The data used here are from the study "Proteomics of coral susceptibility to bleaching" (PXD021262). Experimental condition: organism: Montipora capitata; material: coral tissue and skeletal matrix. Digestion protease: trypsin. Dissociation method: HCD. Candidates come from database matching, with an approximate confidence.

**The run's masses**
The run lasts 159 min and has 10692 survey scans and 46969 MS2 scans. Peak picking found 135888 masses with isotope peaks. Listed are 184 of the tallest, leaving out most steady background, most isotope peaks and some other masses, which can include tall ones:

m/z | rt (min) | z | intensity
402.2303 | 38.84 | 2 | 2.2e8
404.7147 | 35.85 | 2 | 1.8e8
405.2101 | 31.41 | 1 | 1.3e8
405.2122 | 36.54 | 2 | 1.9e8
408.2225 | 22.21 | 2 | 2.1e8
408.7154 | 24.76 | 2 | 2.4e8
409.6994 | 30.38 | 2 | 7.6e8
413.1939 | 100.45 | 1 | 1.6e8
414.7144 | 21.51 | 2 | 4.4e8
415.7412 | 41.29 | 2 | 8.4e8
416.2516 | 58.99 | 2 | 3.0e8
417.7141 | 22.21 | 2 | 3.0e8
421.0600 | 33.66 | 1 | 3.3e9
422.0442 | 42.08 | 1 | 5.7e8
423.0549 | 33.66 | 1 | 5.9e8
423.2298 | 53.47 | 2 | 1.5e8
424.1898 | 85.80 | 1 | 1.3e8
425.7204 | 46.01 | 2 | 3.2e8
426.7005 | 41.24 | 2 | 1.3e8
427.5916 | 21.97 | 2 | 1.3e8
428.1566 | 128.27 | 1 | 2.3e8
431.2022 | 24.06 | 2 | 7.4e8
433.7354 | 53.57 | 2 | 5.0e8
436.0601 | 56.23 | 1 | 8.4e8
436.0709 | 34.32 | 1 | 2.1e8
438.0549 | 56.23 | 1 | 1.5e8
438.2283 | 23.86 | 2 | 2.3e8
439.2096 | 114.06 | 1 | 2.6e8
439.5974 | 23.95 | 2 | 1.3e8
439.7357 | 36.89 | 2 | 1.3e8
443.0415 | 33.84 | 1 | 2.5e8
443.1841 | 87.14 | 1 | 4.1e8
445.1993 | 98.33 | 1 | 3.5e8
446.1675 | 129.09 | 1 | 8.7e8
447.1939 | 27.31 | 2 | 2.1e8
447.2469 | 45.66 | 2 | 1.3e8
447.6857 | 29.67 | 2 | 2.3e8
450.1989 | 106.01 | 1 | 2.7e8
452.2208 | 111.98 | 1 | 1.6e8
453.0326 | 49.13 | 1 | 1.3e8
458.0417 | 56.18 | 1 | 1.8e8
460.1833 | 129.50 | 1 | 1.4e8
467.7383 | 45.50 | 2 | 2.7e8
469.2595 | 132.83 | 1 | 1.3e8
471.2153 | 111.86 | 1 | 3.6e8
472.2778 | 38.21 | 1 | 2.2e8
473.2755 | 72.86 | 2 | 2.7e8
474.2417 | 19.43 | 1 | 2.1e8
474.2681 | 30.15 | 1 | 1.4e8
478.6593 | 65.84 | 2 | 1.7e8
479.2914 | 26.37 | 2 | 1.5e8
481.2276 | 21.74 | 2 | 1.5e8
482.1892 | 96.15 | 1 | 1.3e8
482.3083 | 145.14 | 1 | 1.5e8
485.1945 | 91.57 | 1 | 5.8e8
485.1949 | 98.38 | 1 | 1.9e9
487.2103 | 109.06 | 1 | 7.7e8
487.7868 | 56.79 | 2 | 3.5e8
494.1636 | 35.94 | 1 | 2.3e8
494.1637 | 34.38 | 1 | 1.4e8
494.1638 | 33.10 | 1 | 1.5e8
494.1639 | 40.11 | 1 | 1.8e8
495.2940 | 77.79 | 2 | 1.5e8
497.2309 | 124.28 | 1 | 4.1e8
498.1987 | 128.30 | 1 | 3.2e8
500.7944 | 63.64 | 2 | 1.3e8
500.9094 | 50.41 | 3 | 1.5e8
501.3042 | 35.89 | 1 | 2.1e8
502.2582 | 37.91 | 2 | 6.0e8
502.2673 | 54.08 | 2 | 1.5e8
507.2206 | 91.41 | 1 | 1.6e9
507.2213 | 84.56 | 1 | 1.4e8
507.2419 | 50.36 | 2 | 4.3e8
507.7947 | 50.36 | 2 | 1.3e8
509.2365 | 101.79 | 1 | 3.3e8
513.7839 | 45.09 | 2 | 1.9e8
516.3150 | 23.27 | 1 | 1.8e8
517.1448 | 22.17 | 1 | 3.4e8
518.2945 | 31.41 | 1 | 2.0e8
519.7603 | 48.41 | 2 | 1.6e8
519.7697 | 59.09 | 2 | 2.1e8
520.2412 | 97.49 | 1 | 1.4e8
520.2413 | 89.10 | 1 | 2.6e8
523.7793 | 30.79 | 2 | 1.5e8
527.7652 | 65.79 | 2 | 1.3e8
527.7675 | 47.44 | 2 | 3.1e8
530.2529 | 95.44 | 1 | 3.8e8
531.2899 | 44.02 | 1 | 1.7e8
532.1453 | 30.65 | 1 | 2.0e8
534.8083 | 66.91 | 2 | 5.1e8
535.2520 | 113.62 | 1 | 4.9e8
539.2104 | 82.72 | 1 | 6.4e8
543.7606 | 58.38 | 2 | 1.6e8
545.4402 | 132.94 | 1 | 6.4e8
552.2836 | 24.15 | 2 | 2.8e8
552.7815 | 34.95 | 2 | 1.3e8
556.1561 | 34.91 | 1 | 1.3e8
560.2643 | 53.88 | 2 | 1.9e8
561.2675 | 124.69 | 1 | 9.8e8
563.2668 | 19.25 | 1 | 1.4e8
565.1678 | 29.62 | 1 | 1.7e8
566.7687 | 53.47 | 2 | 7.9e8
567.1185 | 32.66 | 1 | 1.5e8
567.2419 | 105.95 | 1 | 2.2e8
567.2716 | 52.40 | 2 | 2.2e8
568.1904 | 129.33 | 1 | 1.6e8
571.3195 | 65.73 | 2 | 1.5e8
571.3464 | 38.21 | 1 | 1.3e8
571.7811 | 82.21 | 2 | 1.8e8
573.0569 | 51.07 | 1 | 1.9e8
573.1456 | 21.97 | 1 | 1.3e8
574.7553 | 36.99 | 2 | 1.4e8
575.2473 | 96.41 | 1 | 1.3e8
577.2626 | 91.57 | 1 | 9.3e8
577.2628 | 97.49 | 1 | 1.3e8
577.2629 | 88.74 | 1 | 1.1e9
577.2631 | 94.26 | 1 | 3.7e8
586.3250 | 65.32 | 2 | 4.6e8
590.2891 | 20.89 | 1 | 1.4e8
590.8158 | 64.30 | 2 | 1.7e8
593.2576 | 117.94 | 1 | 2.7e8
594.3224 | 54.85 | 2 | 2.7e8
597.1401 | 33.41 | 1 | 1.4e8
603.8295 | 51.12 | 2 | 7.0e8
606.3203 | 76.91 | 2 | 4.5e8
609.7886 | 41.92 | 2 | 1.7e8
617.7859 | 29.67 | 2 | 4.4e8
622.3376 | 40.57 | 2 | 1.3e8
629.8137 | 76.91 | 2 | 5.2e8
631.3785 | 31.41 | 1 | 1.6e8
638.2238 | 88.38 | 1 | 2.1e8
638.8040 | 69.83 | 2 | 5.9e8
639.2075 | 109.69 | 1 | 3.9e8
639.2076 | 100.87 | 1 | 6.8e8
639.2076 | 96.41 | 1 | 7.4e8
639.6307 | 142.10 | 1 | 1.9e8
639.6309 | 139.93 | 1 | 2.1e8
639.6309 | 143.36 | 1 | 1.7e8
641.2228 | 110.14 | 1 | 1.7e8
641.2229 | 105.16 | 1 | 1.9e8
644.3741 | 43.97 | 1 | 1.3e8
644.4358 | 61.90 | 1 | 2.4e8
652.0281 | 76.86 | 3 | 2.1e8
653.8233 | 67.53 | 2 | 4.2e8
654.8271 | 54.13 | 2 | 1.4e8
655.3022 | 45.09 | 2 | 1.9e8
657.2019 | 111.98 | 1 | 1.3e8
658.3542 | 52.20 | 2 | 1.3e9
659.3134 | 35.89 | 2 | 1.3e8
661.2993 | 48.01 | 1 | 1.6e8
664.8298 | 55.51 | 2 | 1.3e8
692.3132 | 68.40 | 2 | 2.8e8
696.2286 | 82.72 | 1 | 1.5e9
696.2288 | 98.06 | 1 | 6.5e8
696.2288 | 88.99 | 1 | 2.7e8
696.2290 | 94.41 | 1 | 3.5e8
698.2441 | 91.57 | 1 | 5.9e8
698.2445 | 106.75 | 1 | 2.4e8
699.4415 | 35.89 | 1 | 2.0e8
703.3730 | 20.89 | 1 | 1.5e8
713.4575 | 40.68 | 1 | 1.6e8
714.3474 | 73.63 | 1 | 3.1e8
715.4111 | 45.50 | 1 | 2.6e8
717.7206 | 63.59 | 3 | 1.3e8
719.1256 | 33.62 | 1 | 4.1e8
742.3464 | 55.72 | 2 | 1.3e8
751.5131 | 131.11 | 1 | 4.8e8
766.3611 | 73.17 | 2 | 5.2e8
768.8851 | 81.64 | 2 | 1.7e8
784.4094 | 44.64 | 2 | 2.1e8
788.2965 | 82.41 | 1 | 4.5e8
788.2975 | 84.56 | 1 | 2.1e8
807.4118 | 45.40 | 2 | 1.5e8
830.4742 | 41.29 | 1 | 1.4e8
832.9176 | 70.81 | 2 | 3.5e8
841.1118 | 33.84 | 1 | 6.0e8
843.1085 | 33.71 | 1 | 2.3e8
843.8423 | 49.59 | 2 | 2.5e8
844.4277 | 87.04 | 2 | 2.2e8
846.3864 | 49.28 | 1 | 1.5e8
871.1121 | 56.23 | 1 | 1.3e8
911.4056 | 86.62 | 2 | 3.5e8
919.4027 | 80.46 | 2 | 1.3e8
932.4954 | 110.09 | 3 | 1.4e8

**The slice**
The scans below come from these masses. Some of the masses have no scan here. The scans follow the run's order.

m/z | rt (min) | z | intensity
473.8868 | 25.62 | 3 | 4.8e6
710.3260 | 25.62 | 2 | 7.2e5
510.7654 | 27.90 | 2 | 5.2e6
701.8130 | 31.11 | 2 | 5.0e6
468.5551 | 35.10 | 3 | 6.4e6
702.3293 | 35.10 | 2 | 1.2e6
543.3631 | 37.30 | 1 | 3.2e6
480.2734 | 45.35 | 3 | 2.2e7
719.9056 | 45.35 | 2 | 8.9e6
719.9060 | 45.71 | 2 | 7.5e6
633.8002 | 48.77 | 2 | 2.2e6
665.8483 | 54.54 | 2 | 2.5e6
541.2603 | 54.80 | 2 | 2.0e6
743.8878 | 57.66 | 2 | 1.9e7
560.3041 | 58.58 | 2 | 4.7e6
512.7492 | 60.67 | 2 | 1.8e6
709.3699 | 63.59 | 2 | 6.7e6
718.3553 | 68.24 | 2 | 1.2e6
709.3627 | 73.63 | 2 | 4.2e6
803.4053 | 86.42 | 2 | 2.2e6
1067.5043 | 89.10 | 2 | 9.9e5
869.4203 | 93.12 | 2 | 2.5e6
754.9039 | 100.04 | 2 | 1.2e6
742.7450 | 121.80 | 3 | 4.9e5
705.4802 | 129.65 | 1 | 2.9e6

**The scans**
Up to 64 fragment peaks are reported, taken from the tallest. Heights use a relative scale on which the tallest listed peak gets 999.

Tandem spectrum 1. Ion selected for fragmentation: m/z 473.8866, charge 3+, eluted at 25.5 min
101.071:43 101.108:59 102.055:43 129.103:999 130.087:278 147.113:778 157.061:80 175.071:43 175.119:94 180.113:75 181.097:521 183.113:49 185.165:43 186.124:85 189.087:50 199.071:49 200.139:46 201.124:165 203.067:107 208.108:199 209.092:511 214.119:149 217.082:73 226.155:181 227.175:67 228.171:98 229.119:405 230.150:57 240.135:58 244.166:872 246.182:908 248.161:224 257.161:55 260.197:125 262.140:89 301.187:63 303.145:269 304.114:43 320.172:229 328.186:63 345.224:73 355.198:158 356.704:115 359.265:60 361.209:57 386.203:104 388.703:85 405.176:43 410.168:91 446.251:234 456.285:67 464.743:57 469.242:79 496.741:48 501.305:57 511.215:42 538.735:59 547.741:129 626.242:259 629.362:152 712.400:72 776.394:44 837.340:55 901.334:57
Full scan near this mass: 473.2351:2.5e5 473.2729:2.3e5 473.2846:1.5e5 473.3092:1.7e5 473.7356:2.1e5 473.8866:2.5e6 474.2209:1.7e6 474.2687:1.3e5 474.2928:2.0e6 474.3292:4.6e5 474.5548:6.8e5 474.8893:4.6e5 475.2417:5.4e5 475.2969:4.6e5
Labelled peaks: 129.103 -> y1-H2O; 244.166 -> y2; 147.113 -> y1; 209.092 -> b2-NH3; 130.087 -> y1-NH3; 626.242 -> b6-H2O; 208.108 -> b2-H2O; 226.155 -> y2-H2O; 355.198 -> y3-H2O; 629.362 -> y6; 356.704 -> y7-CH4SO++; 386.203 -> int GAKE; 410.168 -> b4-H2O; 388.703 -> y7++; 712.400 -> y7-CH4SO; 101.108 -> imm K; 901.334 -> b9-H2O; 501.305 -> y4; 464.743 -> y9-CH4SO++; 257.161 -> int GAK; 496.741 -> y9++; 776.394 -> y7; 304.114 -> int SDT; 102.055 -> imm E; 101.071 -> a1; 511.215 -> b5-H2O
Ranked matches:
1) QPSDTDM[Oxidation]GAKEPK (prob. 0.99)

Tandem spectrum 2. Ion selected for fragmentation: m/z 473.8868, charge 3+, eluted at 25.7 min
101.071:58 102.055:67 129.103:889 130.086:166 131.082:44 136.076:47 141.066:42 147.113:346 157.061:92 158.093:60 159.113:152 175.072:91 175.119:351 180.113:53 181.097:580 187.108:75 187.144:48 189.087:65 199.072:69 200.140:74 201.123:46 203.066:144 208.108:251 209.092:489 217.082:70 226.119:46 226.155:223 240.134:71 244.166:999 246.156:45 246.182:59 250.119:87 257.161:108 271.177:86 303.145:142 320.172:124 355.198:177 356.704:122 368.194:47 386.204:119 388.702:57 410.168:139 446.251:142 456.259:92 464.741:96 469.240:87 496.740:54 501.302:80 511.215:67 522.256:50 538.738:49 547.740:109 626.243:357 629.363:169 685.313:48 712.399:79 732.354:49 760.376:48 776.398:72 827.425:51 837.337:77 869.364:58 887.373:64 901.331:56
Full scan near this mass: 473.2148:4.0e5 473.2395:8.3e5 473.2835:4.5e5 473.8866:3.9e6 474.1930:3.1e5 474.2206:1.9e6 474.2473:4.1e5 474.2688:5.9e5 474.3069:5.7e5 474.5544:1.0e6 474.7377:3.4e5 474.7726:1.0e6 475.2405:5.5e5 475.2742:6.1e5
Same precursor as scan 1 and at about the same time. Recurring here: that scan's y1, y2, y4, y6, y7, y7++ and y9++.
Labelled peaks: 244.166 -> y2; 129.103 -> y1-H2O; 209.092 -> b2-NH3; 626.243 -> b6-H2O; 147.113 -> y1; 208.108 -> b2-H2O; 226.155 -> y2-H2O; 355.198 -> y3-H2O; 629.363 -> y6; 130.086 -> y1-NH3; 203.066 -> int SD; 410.168 -> b4-H2O; 356.704 -> y7-CH4SO++; 386.204 -> int GAKE; 257.161 -> int GAK; 464.741 -> y9-CH4SO++; 175.072 -> int SD-CO; 501.302 -> y4; 712.399 -> y7-CH4SO; 187.108 -> y3++; 200.140 -> int AK; 776.398 -> y7; 217.082 -> int DT; 199.072 -> int DT-H2O; 511.215 -> b5-H2O; 102.055 -> imm E; 189.087 -> int DT-CO; 101.071 -> a1; 388.702 -> y7++; 901.331 -> b9-H2O; 496.740 -> y9++; 827.425 -> y8-CH4SO; 226.119 -> b2
Ranked matches:
1) QPSDTDM[Oxidation]GAKEPK (prob. 0.99)

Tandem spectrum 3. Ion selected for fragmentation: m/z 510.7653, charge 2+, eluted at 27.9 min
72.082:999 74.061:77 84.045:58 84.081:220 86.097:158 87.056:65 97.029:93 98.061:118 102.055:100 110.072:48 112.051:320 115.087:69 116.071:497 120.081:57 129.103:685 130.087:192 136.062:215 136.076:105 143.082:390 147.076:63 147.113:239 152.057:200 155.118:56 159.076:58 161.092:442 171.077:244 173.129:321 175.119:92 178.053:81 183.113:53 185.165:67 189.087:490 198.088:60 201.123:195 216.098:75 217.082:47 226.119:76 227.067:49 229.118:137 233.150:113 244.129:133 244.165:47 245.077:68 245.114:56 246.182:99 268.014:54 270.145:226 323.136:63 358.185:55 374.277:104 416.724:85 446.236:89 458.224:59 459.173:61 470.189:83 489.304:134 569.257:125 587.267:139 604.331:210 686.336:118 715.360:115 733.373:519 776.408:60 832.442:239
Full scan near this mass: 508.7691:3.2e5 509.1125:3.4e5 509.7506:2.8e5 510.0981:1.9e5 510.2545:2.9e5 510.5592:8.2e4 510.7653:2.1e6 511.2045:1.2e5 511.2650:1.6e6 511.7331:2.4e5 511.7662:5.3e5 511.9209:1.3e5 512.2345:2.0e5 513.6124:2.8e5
Labelled peaks: 72.082 -> imm V; 129.103 -> y1-H2O; 733.373 -> y6; 189.087 -> b2; 161.092 -> a2; 173.129 -> int TV-CO; 171.077 -> b2-H2O; 832.442 -> y7; 147.113 -> y1; 270.145 -> b3-H2O; 84.081 -> imm K-NH3; 604.331 -> y5; 201.123 -> int TV; 130.087 -> y1-NH3; 229.118 -> int VE; 489.304 -> y4; 244.129 -> int DK; 715.360 -> y6-H2O; 374.277 -> y3; 102.055 -> imm E; 246.182 -> y2; 416.724 -> y7++; 74.061 -> imm T; 245.077 -> int ED; 459.173 -> int VEDD; 458.224 -> int DDKV; 84.045 -> imm E-H2O; 358.185 -> y6-H2O++; 183.113 -> int TV-H2O; 227.067 -> int ED-H2O; 217.082 -> int ED-CO
Ranked matches:
1) STVEDDKVK (prob. 0.99)

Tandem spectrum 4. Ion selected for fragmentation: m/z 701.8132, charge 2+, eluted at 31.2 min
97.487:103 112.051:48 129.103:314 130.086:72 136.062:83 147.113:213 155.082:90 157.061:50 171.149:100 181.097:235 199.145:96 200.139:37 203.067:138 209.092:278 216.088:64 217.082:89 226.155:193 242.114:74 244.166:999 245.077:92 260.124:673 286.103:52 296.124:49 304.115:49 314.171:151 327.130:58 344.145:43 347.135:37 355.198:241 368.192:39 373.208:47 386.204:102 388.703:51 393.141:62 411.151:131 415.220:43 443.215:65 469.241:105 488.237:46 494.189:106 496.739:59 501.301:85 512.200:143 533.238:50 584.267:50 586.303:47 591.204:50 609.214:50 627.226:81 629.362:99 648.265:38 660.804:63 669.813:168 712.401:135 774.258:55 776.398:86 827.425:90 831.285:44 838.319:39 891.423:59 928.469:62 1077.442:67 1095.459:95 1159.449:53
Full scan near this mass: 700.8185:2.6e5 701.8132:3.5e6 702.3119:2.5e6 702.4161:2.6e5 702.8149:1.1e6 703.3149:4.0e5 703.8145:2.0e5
Relative to scan 1, this peptide measures about 17.03 Da lighter. Shared peaks include that scan's y1, y2, y4, y6, y7, y7++ and y9++.
Labelled peaks: 244.166 -> y2; 129.103 -> y1-H2O; 209.092 -> b2; 355.198 -> y3-H2O; 181.097 -> a2; 147.113 -> y1; 226.155 -> y2-H2O; 669.813 -> prec-CH4SO++; 512.200 -> b5; 203.067 -> int SD; 712.401 -> y7-CH4SO; 411.151 -> b4; 494.189 -> b5-H2O; 386.204 -> int GAKE; 629.362 -> y6; 1095.459 -> b11-CH4SO; 827.425 -> y8-CH4SO; 217.082 -> int DT; 776.398 -> y7; 501.301 -> y4; 627.226 -> b6; 130.086 -> y1-NH3; 393.141 -> b4-H2O; 928.469 -> y9-CH4SO; 496.739 -> y9++; 891.423 -> y8; 774.258 -> b7; 1159.449 -> b11; 286.103 -> int SDT-H2O; 388.703 -> y7++; 609.214 -> b6-H2O; 304.115 -> int SDT; 296.124 -> b3; 373.208 -> y3; 831.285 -> b8; 838.319 -> b9-CH4SO; 200.139 -> int AK
Ranked matches:
1) [Gln->pyro-Glu]-QPSDTDM[Oxidation]GAKEPK (prob. 0.99)

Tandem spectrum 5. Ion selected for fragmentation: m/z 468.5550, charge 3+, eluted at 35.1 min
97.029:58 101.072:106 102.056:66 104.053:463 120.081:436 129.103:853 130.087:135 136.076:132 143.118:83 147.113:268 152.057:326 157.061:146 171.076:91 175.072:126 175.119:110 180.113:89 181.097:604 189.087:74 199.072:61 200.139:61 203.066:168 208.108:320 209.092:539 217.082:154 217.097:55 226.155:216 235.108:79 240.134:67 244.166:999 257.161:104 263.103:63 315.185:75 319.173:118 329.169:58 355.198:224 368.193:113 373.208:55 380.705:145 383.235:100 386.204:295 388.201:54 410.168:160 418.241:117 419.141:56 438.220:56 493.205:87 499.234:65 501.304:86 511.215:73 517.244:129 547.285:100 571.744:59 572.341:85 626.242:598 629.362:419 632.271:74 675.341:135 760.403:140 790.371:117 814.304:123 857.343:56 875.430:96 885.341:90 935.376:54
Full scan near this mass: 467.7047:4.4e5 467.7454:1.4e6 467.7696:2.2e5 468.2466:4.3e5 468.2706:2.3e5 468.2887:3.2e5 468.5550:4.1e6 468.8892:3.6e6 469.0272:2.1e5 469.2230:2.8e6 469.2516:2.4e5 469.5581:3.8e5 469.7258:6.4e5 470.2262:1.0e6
Against scan 1, this peptide measures about 15.99 Da lighter. Recurring here: that scan's y1, y2, y4 and y6. Moved by the same mass, divided by the ion's charge: scan 1's y7 to 760.403, y7++ to 380.705.
Labelled peaks: 244.166 -> y2; 129.103 -> y1-H2O; 626.242 -> b6-H2O; 209.092 -> b2-NH3; 104.053 -> imm M; 629.362 -> y6; 208.108 -> b2-H2O; 386.204 -> int GAKE; 147.113 -> y1; 355.198 -> y3-H2O; 226.155 -> y2-H2O; 203.066 -> int SD; 410.168 -> b4-H2O; 217.082 -> int DT; 380.705 -> y7++; 760.403 -> y7; 130.087 -> y1-NH3; 175.072 -> int SD-CO; 814.304 -> b8-H2O; 101.072 -> a1; 257.161 -> int GAK; 875.430 -> y8; 885.341 -> b9-H2O; 501.304 -> y4; 572.341 -> y5; 315.185 -> y6++; 189.087 -> int DT-CO; 511.215 -> b5-H2O; 102.056 -> imm E; 200.139 -> int AK; 199.072 -> int DT-H2O; 571.744 -> b11-H2O++; 438.220 -> y8++; 419.141 -> int SDTD; 373.208 -> y3; 388.201 -> int MGAK
Ranked matches:
1) QPSDTDMGAKEPK (prob. 0.99)

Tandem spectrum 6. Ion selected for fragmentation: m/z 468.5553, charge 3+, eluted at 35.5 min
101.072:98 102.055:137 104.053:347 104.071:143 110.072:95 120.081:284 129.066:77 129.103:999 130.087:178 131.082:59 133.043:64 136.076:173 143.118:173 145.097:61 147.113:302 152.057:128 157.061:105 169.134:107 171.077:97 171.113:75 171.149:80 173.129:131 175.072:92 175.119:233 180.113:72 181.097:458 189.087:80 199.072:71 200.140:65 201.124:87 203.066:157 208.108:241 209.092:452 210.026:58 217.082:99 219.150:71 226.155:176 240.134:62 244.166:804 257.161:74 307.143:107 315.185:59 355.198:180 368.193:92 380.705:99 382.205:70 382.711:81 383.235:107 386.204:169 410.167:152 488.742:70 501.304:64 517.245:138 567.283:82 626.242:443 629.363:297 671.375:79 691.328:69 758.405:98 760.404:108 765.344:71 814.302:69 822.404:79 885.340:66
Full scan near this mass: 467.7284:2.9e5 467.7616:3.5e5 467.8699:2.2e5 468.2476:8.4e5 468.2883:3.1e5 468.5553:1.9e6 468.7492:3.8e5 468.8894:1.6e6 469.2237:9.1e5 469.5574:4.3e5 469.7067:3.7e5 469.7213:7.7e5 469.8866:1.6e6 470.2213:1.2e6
Same precursor as scan 5 and at about the same time. Shared peaks include scan 5's y1, y2, y4, y6, y6++, y7 and y7++.
Labelled peaks: 129.103 -> y1-H2O; 244.166 -> y2; 209.092 -> b2-NH3; 626.242 -> b6-H2O; 104.053 -> imm M; 147.113 -> y1; 629.363 -> y6; 208.108 -> b2-H2O; 355.198 -> y3-H2O; 130.087 -> y1-NH3; 226.155 -> y2-H2O; 386.204 -> int GAKE; 410.167 -> b4-H2O; 102.055 -> imm E; 760.404 -> y7; 380.705 -> y7++; 101.072 -> a1; 257.161 -> int GAK; 488.742 -> y9++; 814.302 -> b8-H2O; 885.340 -> b9-H2O; 501.304 -> y4; 315.185 -> y6++
Ranked matches:
1) QPSDTDMGAKEPK (prob. 0.99)

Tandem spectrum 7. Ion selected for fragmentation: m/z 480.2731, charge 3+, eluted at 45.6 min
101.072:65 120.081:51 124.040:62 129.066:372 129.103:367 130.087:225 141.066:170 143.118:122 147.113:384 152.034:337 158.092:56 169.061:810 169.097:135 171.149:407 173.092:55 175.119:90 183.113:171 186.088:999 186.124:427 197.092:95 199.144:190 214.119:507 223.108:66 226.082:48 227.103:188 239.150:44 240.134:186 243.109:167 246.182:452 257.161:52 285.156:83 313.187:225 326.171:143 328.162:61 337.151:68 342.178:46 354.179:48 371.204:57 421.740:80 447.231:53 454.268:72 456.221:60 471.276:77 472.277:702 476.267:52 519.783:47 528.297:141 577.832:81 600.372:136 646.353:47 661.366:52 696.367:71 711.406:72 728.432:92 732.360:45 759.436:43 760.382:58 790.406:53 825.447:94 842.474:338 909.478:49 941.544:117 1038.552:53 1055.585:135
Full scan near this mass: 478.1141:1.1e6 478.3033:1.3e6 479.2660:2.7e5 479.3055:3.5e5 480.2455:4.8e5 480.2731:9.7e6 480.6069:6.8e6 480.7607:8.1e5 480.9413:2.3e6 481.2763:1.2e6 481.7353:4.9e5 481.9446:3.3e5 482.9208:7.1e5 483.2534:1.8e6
Labelled peaks: 186.088 -> b2; 169.061 -> b2-NH3; 472.277 -> y4; 214.119 -> int VN; 246.182 -> y2; 186.124 -> int VN-CO; 171.149 -> int VV-CO; 147.113 -> y1; 129.103 -> y1-H2O; 842.474 -> y7; 130.087 -> y1-NH3; 313.187 -> int VVN; 199.144 -> int VV; 227.103 -> int PE; 243.109 -> int NQ; 326.171 -> int PEV; 528.297 -> y9++; 600.372 -> y5; 1055.585 -> y9; 941.544 -> y8; 825.447 -> y7-NH3; 728.432 -> y6; 285.156 -> b3; 577.832 -> y10++; 421.740 -> y7++; 471.276 -> y8++; 711.406 -> y6-NH3; 454.268 -> y4-H2O; 101.072 -> imm Q; 328.162 -> int NVN; 456.221 -> int NVNQ; 371.204 -> int NQK; 158.092 -> a2; 1038.552 -> y9-NH3; 257.161 -> a3; 519.783 -> y9-NH3++; 342.178 -> int VNQ
Ranked matches:
1) GQVVNVNQKPEVK (prob. 0.99)

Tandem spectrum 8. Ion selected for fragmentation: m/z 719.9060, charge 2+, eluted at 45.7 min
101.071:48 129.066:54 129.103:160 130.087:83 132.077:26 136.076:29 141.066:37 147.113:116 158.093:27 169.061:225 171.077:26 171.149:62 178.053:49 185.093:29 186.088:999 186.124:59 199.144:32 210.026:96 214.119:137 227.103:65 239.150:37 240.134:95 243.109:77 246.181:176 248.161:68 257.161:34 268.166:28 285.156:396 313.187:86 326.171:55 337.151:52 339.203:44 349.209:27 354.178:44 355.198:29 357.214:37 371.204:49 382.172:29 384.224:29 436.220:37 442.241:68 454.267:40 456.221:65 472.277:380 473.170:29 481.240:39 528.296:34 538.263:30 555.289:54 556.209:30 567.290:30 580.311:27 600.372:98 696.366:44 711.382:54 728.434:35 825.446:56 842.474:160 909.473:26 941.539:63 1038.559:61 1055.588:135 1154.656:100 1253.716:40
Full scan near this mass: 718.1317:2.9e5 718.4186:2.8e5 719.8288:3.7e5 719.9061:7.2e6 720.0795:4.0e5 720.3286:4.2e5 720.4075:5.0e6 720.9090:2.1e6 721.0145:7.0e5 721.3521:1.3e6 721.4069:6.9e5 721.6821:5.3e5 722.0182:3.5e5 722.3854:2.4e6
Same neutral mass as scan 7, in a different charge state and at about the same time. The peaks in common include that scan's y2, y4, y5, y6, y7, y8, y9 and y9++.
Labelled peaks: 186.088 -> b2; 285.156 -> b3; 472.277 -> y4; 169.061 -> b2-NH3; 246.181 -> y2; 129.103 -> y1-H2O; 842.474 -> y7; 214.119 -> int VN; 1055.588 -> y9; 147.113 -> y1; 1154.656 -> y10; 600.372 -> y5; 313.187 -> int VVN; 130.087 -> y1-NH3; 243.109 -> int NQ; 456.221 -> int NVNQ; 227.103 -> int PE; 941.539 -> y8; 171.149 -> int VV-CO; 1038.559 -> y9-NH3; 186.124 -> int VN-CO; 825.446 -> y7-NH3; 326.171 -> int PEV; 711.382 -> b7; 371.204 -> int NQK; 101.071 -> imm Q; 454.267 -> y4-H2O; 1253.716 -> y11; 481.240 -> b5-NH3; 357.214 -> y3-H2O; 728.434 -> y6; 257.161 -> a3; 528.296 -> y9++; 199.144 -> int VV; 355.198 -> int KPE; 384.224 -> b4; 580.311 -> b6-NH3; 158.093 -> a2
Ranked matches:
1) GQVVNVNQKPEVK (prob. 0.99)

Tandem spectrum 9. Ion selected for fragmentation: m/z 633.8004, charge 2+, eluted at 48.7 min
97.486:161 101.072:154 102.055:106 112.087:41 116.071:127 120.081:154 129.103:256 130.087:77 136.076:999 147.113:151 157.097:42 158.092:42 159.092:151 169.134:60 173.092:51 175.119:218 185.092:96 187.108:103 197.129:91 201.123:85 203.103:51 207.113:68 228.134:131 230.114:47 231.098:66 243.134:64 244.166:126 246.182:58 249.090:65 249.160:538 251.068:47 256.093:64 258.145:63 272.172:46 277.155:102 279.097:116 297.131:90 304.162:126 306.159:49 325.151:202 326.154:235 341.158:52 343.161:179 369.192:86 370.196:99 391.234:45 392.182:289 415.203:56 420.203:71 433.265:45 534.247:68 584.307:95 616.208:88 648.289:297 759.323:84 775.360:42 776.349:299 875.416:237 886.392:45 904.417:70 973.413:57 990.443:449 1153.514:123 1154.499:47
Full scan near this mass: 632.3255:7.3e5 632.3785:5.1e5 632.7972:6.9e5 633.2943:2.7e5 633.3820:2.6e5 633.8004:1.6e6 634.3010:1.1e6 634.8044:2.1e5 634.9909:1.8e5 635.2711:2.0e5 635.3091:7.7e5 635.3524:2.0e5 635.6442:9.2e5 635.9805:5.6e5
Labelled peaks: 136.076 -> imm Y; 249.160 -> a2; 990.443 -> y8; 776.349 -> y6; 648.289 -> y5; 392.182 -> b3; 875.416 -> y7; 175.119 -> y1; 343.161 -> int DVQ; 101.072 -> imm Q; 228.134 -> int VQ; 1153.514 -> y9; 279.097 -> int YD; 277.155 -> b2; 759.323 -> y6-NH3; 420.203 -> y3; 534.247 -> y4; 973.413 -> y8-NH3; 306.159 -> y2; 158.092 -> y1-NH3; 112.087 -> imm R-NH3
Ranked matches:
1) LYDVQNNNMR (prob. 0.99)

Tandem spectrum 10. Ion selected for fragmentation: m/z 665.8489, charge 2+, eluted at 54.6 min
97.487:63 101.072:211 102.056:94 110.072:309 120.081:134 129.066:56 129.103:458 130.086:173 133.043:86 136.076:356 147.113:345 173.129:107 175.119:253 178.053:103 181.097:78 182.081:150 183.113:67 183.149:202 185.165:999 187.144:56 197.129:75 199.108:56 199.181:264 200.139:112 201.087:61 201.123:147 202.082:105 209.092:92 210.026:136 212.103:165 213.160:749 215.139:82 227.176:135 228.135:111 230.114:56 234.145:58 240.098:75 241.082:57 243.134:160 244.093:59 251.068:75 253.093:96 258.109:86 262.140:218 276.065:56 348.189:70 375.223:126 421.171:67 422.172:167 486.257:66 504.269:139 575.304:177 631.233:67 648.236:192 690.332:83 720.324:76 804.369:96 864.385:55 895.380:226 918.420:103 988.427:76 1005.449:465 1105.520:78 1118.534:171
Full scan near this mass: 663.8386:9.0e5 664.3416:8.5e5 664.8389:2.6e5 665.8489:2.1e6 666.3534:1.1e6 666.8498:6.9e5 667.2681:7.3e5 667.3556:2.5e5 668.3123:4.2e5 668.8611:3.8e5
Labelled peaks: 185.165 -> a2; 213.160 -> b2; 1005.449 -> y9; 129.103 -> y1-H2O; 147.113 -> y1; 262.140 -> y2; 575.304 -> y5; 130.086 -> y1-NH3; 1118.534 -> y10; 504.269 -> y4; 375.223 -> y3; 918.420 -> y8; 804.369 -> y7; 102.056 -> imm E; 690.332 -> y6; 988.427 -> y9-NH3; 486.257 -> y4-H2O
Ranked matches:
1) VLISNNDAELDK (prob. 0.99)

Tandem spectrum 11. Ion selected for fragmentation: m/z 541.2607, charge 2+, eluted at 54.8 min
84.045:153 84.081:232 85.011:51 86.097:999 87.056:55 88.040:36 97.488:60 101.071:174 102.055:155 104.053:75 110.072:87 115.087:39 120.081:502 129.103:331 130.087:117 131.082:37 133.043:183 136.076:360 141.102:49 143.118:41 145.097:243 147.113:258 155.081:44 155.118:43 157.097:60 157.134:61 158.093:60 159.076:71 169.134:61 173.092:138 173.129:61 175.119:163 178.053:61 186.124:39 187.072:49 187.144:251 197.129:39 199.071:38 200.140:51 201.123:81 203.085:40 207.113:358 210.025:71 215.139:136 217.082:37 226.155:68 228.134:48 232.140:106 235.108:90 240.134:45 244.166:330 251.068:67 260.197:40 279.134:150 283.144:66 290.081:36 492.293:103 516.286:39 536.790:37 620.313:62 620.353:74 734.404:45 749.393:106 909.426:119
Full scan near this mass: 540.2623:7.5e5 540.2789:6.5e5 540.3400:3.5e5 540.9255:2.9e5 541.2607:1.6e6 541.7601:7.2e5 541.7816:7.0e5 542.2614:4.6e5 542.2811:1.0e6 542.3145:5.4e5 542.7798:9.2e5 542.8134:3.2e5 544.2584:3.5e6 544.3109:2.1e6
Labelled peaks: 86.097 -> imm L/I; 120.081 -> imm F; 145.097 -> a2; 133.043 -> imm C(cam); 101.071 -> imm Q; 175.119 -> y1; 102.055 -> imm E; 84.045 -> imm E-H2O; 173.092 -> b2; 909.426 -> y7; 749.393 -> y6; 232.140 -> y2; 492.293 -> y4; 620.353 -> y5; 158.093 -> y1-NH3; 155.081 -> b2-H2O
Ranked matches:
1) TAC[Carbamidomethyl]EQFLGR (prob. 0.99)

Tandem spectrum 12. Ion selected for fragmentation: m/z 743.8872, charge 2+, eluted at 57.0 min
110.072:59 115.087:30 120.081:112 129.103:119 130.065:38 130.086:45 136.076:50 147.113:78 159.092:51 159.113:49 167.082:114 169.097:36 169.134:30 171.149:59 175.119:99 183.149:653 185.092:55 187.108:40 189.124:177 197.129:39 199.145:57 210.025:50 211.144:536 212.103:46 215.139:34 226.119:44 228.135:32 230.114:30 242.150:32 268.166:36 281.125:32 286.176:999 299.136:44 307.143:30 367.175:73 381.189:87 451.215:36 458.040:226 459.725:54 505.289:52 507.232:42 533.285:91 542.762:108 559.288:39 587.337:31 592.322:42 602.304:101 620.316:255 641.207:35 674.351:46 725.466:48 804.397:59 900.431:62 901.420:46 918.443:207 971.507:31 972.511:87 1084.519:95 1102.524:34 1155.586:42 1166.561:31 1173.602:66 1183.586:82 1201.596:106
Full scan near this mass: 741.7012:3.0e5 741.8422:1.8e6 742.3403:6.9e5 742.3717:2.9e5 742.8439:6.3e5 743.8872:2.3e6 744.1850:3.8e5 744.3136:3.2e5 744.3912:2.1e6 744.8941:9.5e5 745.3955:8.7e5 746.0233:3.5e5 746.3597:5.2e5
Labelled peaks: 286.176 -> y3; 183.149 -> int PL-CO; 211.144 -> int PL; 620.316 -> b6; 918.443 -> b9; 189.124 -> y2; 167.082 -> int SP-H2O; 542.762 -> b11-H2O++; 1201.596 -> b12; 602.304 -> b6-H2O; 1084.519 -> b11-H2O; 533.285 -> b5; 1183.586 -> b12-H2O; 1173.602 -> a12; 900.431 -> b9-H2O; 110.072 -> imm H; 804.397 -> b8; 185.092 -> int SP; 459.725 -> b9++; 505.289 -> a5; 159.113 -> int SV-CO; 901.420 -> b9-NH3; 212.103 -> int NP; 226.119 -> int PQ; 299.136 -> int PSN; 592.322 -> a6; 187.108 -> int SV; 197.129 -> int VP; 169.097 -> int SV-H2O; 268.166 -> b3; 451.215 -> b9-NH3++; 1102.524 -> b11; 281.125 -> int PSN-H2O; 169.134 -> int VP-CO
Ranked matches:
1) IGPQHSPSNPSVPLG (prob. 0.99)

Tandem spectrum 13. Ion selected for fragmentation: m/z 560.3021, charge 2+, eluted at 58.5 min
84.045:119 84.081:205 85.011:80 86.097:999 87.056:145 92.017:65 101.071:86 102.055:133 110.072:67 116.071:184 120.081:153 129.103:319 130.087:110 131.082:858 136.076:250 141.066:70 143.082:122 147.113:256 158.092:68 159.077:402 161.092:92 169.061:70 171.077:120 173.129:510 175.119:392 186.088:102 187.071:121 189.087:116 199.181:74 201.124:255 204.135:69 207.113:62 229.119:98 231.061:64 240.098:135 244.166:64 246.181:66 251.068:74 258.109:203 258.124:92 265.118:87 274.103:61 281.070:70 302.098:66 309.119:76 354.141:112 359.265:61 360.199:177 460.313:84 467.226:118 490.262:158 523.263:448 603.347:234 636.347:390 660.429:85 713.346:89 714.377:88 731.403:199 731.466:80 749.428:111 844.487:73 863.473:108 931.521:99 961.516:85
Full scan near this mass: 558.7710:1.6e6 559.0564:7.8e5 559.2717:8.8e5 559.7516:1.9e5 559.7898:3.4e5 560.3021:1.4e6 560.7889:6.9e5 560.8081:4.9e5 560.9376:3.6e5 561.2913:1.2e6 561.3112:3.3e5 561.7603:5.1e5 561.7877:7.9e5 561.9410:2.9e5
Labelled peaks: 86.097 -> imm L/I; 131.082 -> a2; 159.077 -> b2; 129.103 -> y1-H2O; 147.113 -> y1; 84.081 -> imm K-NH3; 130.087 -> y1-NH3; 961.516 -> y9; 660.429 -> y6; 460.313 -> y4; 731.466 -> y7; 141.066 -> b2-H2O; 302.098 -> int ADD; 246.181 -> y2; 274.103 -> b3; 359.265 -> y3
Ranked matches:
1) SADDASLTLVK (prob. 0.99)
Looks chimeric with: EGANLLYGGAR, charge 2, m/z 560.79; its peaks: 175.119 -> y1; 187.071 -> b2; 258.109 -> b3; 360.199 -> y4; 523.263 -> y5; 636.347 -> y6; 749.428 -> y7; 863.473 -> y8

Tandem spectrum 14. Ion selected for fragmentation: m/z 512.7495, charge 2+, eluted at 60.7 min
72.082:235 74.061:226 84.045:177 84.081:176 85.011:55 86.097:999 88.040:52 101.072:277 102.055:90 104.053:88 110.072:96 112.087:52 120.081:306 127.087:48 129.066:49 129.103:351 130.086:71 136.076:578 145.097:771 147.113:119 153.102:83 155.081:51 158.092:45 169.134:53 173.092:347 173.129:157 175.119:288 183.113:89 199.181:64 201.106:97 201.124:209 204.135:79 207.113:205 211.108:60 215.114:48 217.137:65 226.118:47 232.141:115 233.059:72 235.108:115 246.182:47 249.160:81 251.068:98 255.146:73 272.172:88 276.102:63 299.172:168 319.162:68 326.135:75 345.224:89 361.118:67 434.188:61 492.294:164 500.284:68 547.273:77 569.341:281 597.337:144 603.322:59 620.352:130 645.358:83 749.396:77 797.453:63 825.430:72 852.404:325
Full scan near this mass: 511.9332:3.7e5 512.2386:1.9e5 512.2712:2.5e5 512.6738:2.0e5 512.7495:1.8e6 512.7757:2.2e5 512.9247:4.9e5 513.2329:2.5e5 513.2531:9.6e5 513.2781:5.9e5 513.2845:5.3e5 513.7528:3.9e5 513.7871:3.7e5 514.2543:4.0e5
Against scan 11, this peptide measures about 57.02 Da lighter. Recurring here: that scan's b2, y1, y2, y4, y5 and y6. Moved by the same mass: that scan's y7 to 852.404.
Labelled peaks: 86.097 -> imm L/I; 145.097 -> a2; 173.092 -> b2; 852.404 -> y7; 120.081 -> imm F; 175.119 -> y1; 101.072 -> imm Q; 74.061 -> a1; 84.045 -> imm E-H2O; 492.294 -> y4; 620.352 -> y5; 232.141 -> y2; 102.055 -> imm E; 345.224 -> y3; 749.396 -> y6; 233.059 -> int CE; 361.118 -> int CEQ; 276.102 -> b3; 603.322 -> y5-NH3; 112.087 -> imm R-NH3; 155.081 -> b2-H2O; 215.114 -> y2-NH3; 158.092 -> y1-NH3
Ranked matches:
1) TACEQFLGR (prob. 0.99)

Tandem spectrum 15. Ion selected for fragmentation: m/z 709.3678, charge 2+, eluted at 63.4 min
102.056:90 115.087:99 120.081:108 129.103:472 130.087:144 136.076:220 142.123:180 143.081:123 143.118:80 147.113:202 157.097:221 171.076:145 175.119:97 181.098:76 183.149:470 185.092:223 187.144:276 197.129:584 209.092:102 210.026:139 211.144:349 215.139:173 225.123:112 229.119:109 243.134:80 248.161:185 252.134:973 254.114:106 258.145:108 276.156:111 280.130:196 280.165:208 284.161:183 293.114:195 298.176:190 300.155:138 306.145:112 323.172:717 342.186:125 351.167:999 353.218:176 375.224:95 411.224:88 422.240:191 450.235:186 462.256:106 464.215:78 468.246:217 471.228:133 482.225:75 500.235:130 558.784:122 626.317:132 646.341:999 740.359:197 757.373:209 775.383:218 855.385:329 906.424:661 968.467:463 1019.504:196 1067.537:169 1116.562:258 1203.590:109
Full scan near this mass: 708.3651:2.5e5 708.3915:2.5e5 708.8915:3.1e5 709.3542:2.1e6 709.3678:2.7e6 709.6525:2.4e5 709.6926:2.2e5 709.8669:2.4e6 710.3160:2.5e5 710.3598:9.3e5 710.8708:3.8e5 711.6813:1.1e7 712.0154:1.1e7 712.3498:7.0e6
Labelled peaks: 646.341 -> y6; 906.424 -> y8; 197.129 -> b2-H2O; 129.103 -> y1-H2O; 187.144 -> a2; 1116.562 -> y10; 775.383 -> y7; 757.373 -> y7-H2O; 280.165 -> int SPL-H2O; 147.113 -> y1; 1019.504 -> y9; 298.176 -> int SPL; 284.161 -> b3-H2O; 215.139 -> b2; 130.087 -> y1-NH3; 471.228 -> int PLME; 500.235 -> int P[Oxidation]ASVE; 342.186 -> int PLM; 558.784 -> y10++; 276.156 -> y2; 1203.590 -> y11; 258.145 -> y2-H2O; 462.256 -> y4; 375.224 -> y3; 102.056 -> imm E
Ranked matches:
1) ITSPLMEP[Oxidation]ASVEK (prob. 0.99)

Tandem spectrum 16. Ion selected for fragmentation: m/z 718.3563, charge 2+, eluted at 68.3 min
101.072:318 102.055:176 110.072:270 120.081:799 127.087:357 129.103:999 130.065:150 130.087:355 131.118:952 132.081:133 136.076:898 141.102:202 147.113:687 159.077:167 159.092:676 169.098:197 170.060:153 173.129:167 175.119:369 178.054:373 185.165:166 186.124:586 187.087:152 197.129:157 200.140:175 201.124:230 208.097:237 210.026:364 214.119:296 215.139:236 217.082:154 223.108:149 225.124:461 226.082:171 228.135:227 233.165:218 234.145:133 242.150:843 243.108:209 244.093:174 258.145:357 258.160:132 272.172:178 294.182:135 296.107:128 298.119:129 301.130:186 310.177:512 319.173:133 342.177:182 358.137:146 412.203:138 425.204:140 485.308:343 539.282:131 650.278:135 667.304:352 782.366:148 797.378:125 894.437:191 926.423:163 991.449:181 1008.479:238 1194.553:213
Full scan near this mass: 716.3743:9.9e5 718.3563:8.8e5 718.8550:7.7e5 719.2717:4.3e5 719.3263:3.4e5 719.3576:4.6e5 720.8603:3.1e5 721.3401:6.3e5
Labelled peaks: 129.103 -> y1-H2O; 136.076 -> imm Y; 242.150 -> b2; 147.113 -> y1; 159.092 -> imm W; 310.177 -> y2; 225.124 -> b2-NH3; 130.087 -> y1-NH3; 667.304 -> y5; 101.072 -> imm Q; 1008.479 -> y8; 1194.553 -> y9; 894.437 -> y7; 342.177 -> int NNL; 991.449 -> y8-NH3; 358.137 -> int NQD; 425.204 -> y3; 650.278 -> y5-NH3
Ranked matches:
1) LQWNNLNQDYK (prob. 0.99)

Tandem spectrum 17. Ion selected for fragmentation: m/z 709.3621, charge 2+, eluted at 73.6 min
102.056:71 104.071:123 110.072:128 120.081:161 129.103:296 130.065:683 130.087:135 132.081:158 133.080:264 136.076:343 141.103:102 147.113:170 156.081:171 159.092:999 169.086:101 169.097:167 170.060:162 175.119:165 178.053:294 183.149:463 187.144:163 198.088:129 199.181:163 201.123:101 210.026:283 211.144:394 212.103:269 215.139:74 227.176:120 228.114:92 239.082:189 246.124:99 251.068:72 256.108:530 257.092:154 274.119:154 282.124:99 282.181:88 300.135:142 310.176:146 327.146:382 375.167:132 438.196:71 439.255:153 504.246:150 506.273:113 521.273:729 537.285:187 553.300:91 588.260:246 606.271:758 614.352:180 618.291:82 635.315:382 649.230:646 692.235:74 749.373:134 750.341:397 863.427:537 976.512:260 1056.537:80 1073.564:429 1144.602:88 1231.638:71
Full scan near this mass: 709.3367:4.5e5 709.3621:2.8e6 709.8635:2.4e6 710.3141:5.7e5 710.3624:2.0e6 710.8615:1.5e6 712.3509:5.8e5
Labelled peaks: 159.092 -> imm W; 521.273 -> y4; 863.427 -> y7; 256.108 -> b2-H2O; 183.149 -> int PL-CO; 1073.564 -> y9; 750.341 -> y6; 211.144 -> int PL; 635.315 -> y5; 327.146 -> b3-H2O; 129.103 -> y1-H2O; 976.512 -> y8; 537.285 -> y9++; 147.113 -> y1; 169.097 -> int AP; 199.181 -> int LI-CO; 120.081 -> imm F; 274.119 -> b2; 439.255 -> int PLID; 504.246 -> y4-NH3; 130.087 -> y1-NH3; 375.167 -> int P[Oxidation]NF; 227.176 -> int LI; 141.103 -> int AP-CO; 246.124 -> a2; 553.300 -> int PLIDN; 1144.602 -> y10; 282.181 -> int APL; 618.291 -> y5-NH3; 1056.537 -> y9-NH3; 1231.638 -> y11
Ranked matches:
1) WSAPLIDNP[Oxidation]NFK (prob. 0.50)

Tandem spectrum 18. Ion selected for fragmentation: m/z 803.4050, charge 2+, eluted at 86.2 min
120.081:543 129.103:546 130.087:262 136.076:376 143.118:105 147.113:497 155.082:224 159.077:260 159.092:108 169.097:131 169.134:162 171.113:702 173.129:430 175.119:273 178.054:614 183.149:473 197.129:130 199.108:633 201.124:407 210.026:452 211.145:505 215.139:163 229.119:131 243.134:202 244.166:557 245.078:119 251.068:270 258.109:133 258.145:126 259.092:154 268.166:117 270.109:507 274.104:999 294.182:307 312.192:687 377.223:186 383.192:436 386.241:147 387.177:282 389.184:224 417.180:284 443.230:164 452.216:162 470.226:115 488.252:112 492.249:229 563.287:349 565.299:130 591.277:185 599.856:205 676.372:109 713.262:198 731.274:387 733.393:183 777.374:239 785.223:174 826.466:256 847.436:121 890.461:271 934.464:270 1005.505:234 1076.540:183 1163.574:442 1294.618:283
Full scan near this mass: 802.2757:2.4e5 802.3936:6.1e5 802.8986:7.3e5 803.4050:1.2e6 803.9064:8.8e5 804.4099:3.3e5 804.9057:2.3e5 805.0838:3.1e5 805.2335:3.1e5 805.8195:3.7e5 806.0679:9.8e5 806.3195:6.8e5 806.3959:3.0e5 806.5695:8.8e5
Labelled peaks: 171.113 -> a2; 312.192 -> b3; 199.108 -> b2; 129.103 -> y1-H2O; 147.113 -> y1; 1163.574 -> y12; 563.287 -> y5; 294.182 -> b3-H2O; 417.180 -> int ADMV; 1294.618 -> y13; 934.464 -> y9; 130.087 -> y1-NH3; 1005.505 -> y10; 492.249 -> y4; 377.223 -> y3; 733.393 -> y7; 1076.540 -> y11; 443.230 -> b4; 847.436 -> y8; 676.372 -> y6
Ranked matches:
1) TPLMSAASNGIADMVK (prob. 0.99)

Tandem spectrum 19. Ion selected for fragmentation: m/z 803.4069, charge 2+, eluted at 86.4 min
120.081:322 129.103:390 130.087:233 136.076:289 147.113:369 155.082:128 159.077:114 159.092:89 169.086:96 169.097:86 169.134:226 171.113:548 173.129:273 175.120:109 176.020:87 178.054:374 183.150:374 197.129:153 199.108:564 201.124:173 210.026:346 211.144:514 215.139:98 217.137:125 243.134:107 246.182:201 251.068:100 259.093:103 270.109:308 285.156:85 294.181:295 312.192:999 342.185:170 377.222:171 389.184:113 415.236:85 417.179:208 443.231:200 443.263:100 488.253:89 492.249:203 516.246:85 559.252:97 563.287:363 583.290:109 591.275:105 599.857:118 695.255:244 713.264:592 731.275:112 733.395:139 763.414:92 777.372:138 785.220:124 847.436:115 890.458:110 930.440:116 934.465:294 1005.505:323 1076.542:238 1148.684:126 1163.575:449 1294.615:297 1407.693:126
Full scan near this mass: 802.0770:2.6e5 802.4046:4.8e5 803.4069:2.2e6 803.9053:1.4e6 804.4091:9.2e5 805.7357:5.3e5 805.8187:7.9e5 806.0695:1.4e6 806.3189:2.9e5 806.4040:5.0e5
The same precursor as scan 18 and at about the same time. Recurring here: scan 18's y5, y7, y8, y9, y10, y11, y12 and y13.
Labelled peaks: 312.192 -> b3; 199.108 -> b2; 171.113 -> a2; 211.144 -> int PL; 1163.575 -> y12; 129.103 -> y1-H2O; 183.150 -> int PL-CO; 147.113 -> y1; 563.287 -> y5; 1005.505 -> y10; 1294.615 -> y13; 294.181 -> b3-H2O; 934.465 -> y9; 1076.542 -> y11; 130.087 -> y1-NH3; 417.179 -> int ADMV; 492.249 -> y4; 246.182 -> y2; 443.231 -> b4; 377.222 -> y3; 342.185 -> int PLM; 733.395 -> y7; 1407.693 -> y14; 930.440 -> b10; 847.436 -> y8; 159.077 -> int SA; 583.290 -> b6-H2O; 285.156 -> int NGI; 415.236 -> a4
Ranked matches:
1) TPLMSAASNGIADMVK (prob. 0.99)

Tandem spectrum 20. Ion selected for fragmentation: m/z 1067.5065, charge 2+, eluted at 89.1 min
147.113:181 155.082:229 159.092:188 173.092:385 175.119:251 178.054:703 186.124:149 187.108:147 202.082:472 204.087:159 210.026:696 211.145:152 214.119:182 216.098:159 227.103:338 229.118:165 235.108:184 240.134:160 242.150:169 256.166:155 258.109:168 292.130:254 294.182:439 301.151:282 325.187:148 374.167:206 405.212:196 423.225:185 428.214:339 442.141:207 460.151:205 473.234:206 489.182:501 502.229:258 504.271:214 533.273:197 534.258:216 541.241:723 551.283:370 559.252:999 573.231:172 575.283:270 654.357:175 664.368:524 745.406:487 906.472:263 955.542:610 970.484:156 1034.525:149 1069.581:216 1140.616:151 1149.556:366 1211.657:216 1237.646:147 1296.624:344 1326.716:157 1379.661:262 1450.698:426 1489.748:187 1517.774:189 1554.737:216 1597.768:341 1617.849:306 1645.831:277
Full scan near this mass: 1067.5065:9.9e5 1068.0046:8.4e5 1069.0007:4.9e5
Labelled peaks: 664.368 -> y5; 294.182 -> y2; 1450.698 -> y12-CH4SO; 173.092 -> b2; 551.283 -> y4; 1149.556 -> y9; 1296.624 -> y10; 1597.768 -> y13-CH4SO; 301.151 -> int SNV; 575.283 -> y9++; 906.472 -> y7; 1379.661 -> y11-CH4SO; 155.082 -> b2-H2O; 534.258 -> y4-NH3; 473.234 -> b5; 374.167 -> b4; 533.273 -> y4-H2O; 405.212 -> y3-H2O; 423.225 -> y3; 147.113 -> y1; 1034.525 -> y8
Ranked matches:
1) ATSNVFAM[Oxidation]FDQNQIQEFK (prob. 0.99)

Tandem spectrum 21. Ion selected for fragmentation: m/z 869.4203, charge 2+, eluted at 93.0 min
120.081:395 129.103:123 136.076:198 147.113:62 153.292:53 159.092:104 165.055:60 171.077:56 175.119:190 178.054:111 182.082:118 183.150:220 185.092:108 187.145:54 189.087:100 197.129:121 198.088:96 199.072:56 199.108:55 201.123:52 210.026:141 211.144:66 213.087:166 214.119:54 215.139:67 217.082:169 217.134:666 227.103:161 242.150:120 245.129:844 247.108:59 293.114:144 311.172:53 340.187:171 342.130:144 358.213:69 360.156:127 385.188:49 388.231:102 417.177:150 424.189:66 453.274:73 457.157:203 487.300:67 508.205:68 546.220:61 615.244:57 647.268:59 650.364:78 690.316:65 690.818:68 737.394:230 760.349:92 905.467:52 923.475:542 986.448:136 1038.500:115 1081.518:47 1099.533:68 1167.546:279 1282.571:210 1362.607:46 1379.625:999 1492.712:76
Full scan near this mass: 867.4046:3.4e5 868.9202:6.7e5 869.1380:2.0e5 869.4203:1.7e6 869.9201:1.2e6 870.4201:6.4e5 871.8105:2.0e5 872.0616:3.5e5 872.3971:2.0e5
Labelled peaks: none made
Ranked matches: not identified

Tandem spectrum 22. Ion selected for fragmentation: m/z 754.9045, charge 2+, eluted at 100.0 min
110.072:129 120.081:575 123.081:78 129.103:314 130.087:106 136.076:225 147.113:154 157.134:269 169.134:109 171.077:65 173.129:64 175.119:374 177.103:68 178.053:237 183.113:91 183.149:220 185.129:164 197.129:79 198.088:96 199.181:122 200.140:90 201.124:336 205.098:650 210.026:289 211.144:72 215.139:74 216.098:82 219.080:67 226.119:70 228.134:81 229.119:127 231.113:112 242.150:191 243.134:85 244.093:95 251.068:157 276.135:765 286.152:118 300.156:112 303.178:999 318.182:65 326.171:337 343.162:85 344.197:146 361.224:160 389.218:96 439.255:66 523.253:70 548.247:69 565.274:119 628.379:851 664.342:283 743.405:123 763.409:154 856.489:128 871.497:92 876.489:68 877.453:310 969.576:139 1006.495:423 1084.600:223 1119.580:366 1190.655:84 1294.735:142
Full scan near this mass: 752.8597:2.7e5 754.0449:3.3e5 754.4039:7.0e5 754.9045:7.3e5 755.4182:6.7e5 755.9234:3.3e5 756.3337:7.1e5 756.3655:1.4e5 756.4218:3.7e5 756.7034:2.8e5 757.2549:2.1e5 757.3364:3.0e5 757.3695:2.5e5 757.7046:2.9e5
Labelled peaks: 303.178 -> y2; 276.135 -> b3; 205.098 -> b2; 120.081 -> imm F; 1006.495 -> y8; 175.119 -> y1; 1119.580 -> y9; 877.453 -> y7; 664.342 -> y5; 157.134 -> int AL-CO; 242.150 -> int GAL; 185.129 -> int AL; 361.224 -> a4; 763.409 -> y6; 565.274 -> y4; 286.152 -> y2-NH3; 389.218 -> b4; 244.093 -> int EN; 243.134 -> int LE; 343.162 -> int ENV; 216.098 -> int EN-CO; 215.139 -> int LE-CO; 548.247 -> y4-NH3; 177.103 -> a2
Ranked matches:
1) FGALLENVVFDQR as its M+1 isotope (prob. 0.99)

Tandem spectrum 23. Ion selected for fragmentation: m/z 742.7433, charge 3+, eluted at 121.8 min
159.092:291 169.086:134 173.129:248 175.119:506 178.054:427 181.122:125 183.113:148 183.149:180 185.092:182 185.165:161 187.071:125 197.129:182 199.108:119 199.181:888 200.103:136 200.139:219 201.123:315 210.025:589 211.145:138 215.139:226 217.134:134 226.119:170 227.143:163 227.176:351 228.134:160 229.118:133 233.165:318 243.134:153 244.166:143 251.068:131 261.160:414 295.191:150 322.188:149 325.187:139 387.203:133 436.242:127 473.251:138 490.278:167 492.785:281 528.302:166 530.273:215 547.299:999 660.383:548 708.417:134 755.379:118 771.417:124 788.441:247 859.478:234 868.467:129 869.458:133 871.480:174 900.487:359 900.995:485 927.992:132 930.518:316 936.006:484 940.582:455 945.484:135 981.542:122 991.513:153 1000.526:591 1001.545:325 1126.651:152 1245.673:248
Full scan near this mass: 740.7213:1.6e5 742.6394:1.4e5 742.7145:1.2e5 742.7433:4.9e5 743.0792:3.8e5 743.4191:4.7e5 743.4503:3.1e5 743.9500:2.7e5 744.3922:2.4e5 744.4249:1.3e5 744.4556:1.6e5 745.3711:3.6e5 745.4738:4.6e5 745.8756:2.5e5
Labelled peaks: 547.299 -> y5; 199.181 -> a2; 1000.526 -> y19++; 660.383 -> y6; 175.119 -> y1; 900.995 -> y17++ M+1; 936.006 -> y18++; 900.487 -> y17++; 227.176 -> b2; 1001.545 -> y10; 930.518 -> y9; 1245.673 -> y12; 788.441 -> y7; 859.478 -> y8; 215.139 -> int LE-CO; 530.273 -> y5-NH3; 183.149 -> int LP-CO; 226.119 -> int GPA; 490.278 -> y4; 991.513 -> y19-H2O++; 243.134 -> int LE; 322.188 -> y2; 473.251 -> y4-NH3; 211.145 -> int LP; 200.103 -> int AQ; 387.203 -> int PFAA; 868.467 -> b8; 771.417 -> y7-NH3; 981.542 -> b9
Ranked matches:
1) LLEANNGRLPFAAAQIGPAFR (prob. 0.99)

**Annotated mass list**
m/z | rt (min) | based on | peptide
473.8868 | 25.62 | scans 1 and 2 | QPSDTDM[Oxidation]GAKEPK
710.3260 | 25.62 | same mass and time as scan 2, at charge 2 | QPSDTDM[Oxidation]GAKEPK
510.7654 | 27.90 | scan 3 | STVEDDKVK
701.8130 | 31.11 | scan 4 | [Gln->pyro-Glu]-QPSDTDM[Oxidation]GAKEPK
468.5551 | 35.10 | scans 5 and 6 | QPSDTDMGAKEPK
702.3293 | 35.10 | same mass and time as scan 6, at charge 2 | QPSDTDMGAKEPK
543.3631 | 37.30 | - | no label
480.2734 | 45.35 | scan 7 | GQVVNVNQKPEVK
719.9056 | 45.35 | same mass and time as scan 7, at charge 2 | GQVVNVNQKPEVK
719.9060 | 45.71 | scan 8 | GQVVNVNQKPEVK
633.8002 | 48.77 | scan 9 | LYDVQNNNMR
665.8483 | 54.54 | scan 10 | VLISNNDAELDK
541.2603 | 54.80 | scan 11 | TAC[Carbamidomethyl]EQFLGR
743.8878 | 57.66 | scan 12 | IGPQHSPSNPSVPLG
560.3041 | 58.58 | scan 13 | SADDASLTLVK
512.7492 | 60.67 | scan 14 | TACEQFLGR
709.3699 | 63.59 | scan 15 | ITSPLMEP[Oxidation]ASVEK
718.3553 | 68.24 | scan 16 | LQWNNLNQDYK
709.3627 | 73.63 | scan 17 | WSAPLIDNP[Oxidation]NFK (uncertain)
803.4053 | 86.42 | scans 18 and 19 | TPLMSAASNGIADMVK
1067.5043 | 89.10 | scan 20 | ATSNVFAM[Oxidation]FDQNQIQEFK
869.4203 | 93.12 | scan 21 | no label
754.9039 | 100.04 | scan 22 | FGALLENVVFDQR as its M+1 isotope
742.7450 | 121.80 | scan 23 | LLEANNGRLPFAAAQIGPAFR
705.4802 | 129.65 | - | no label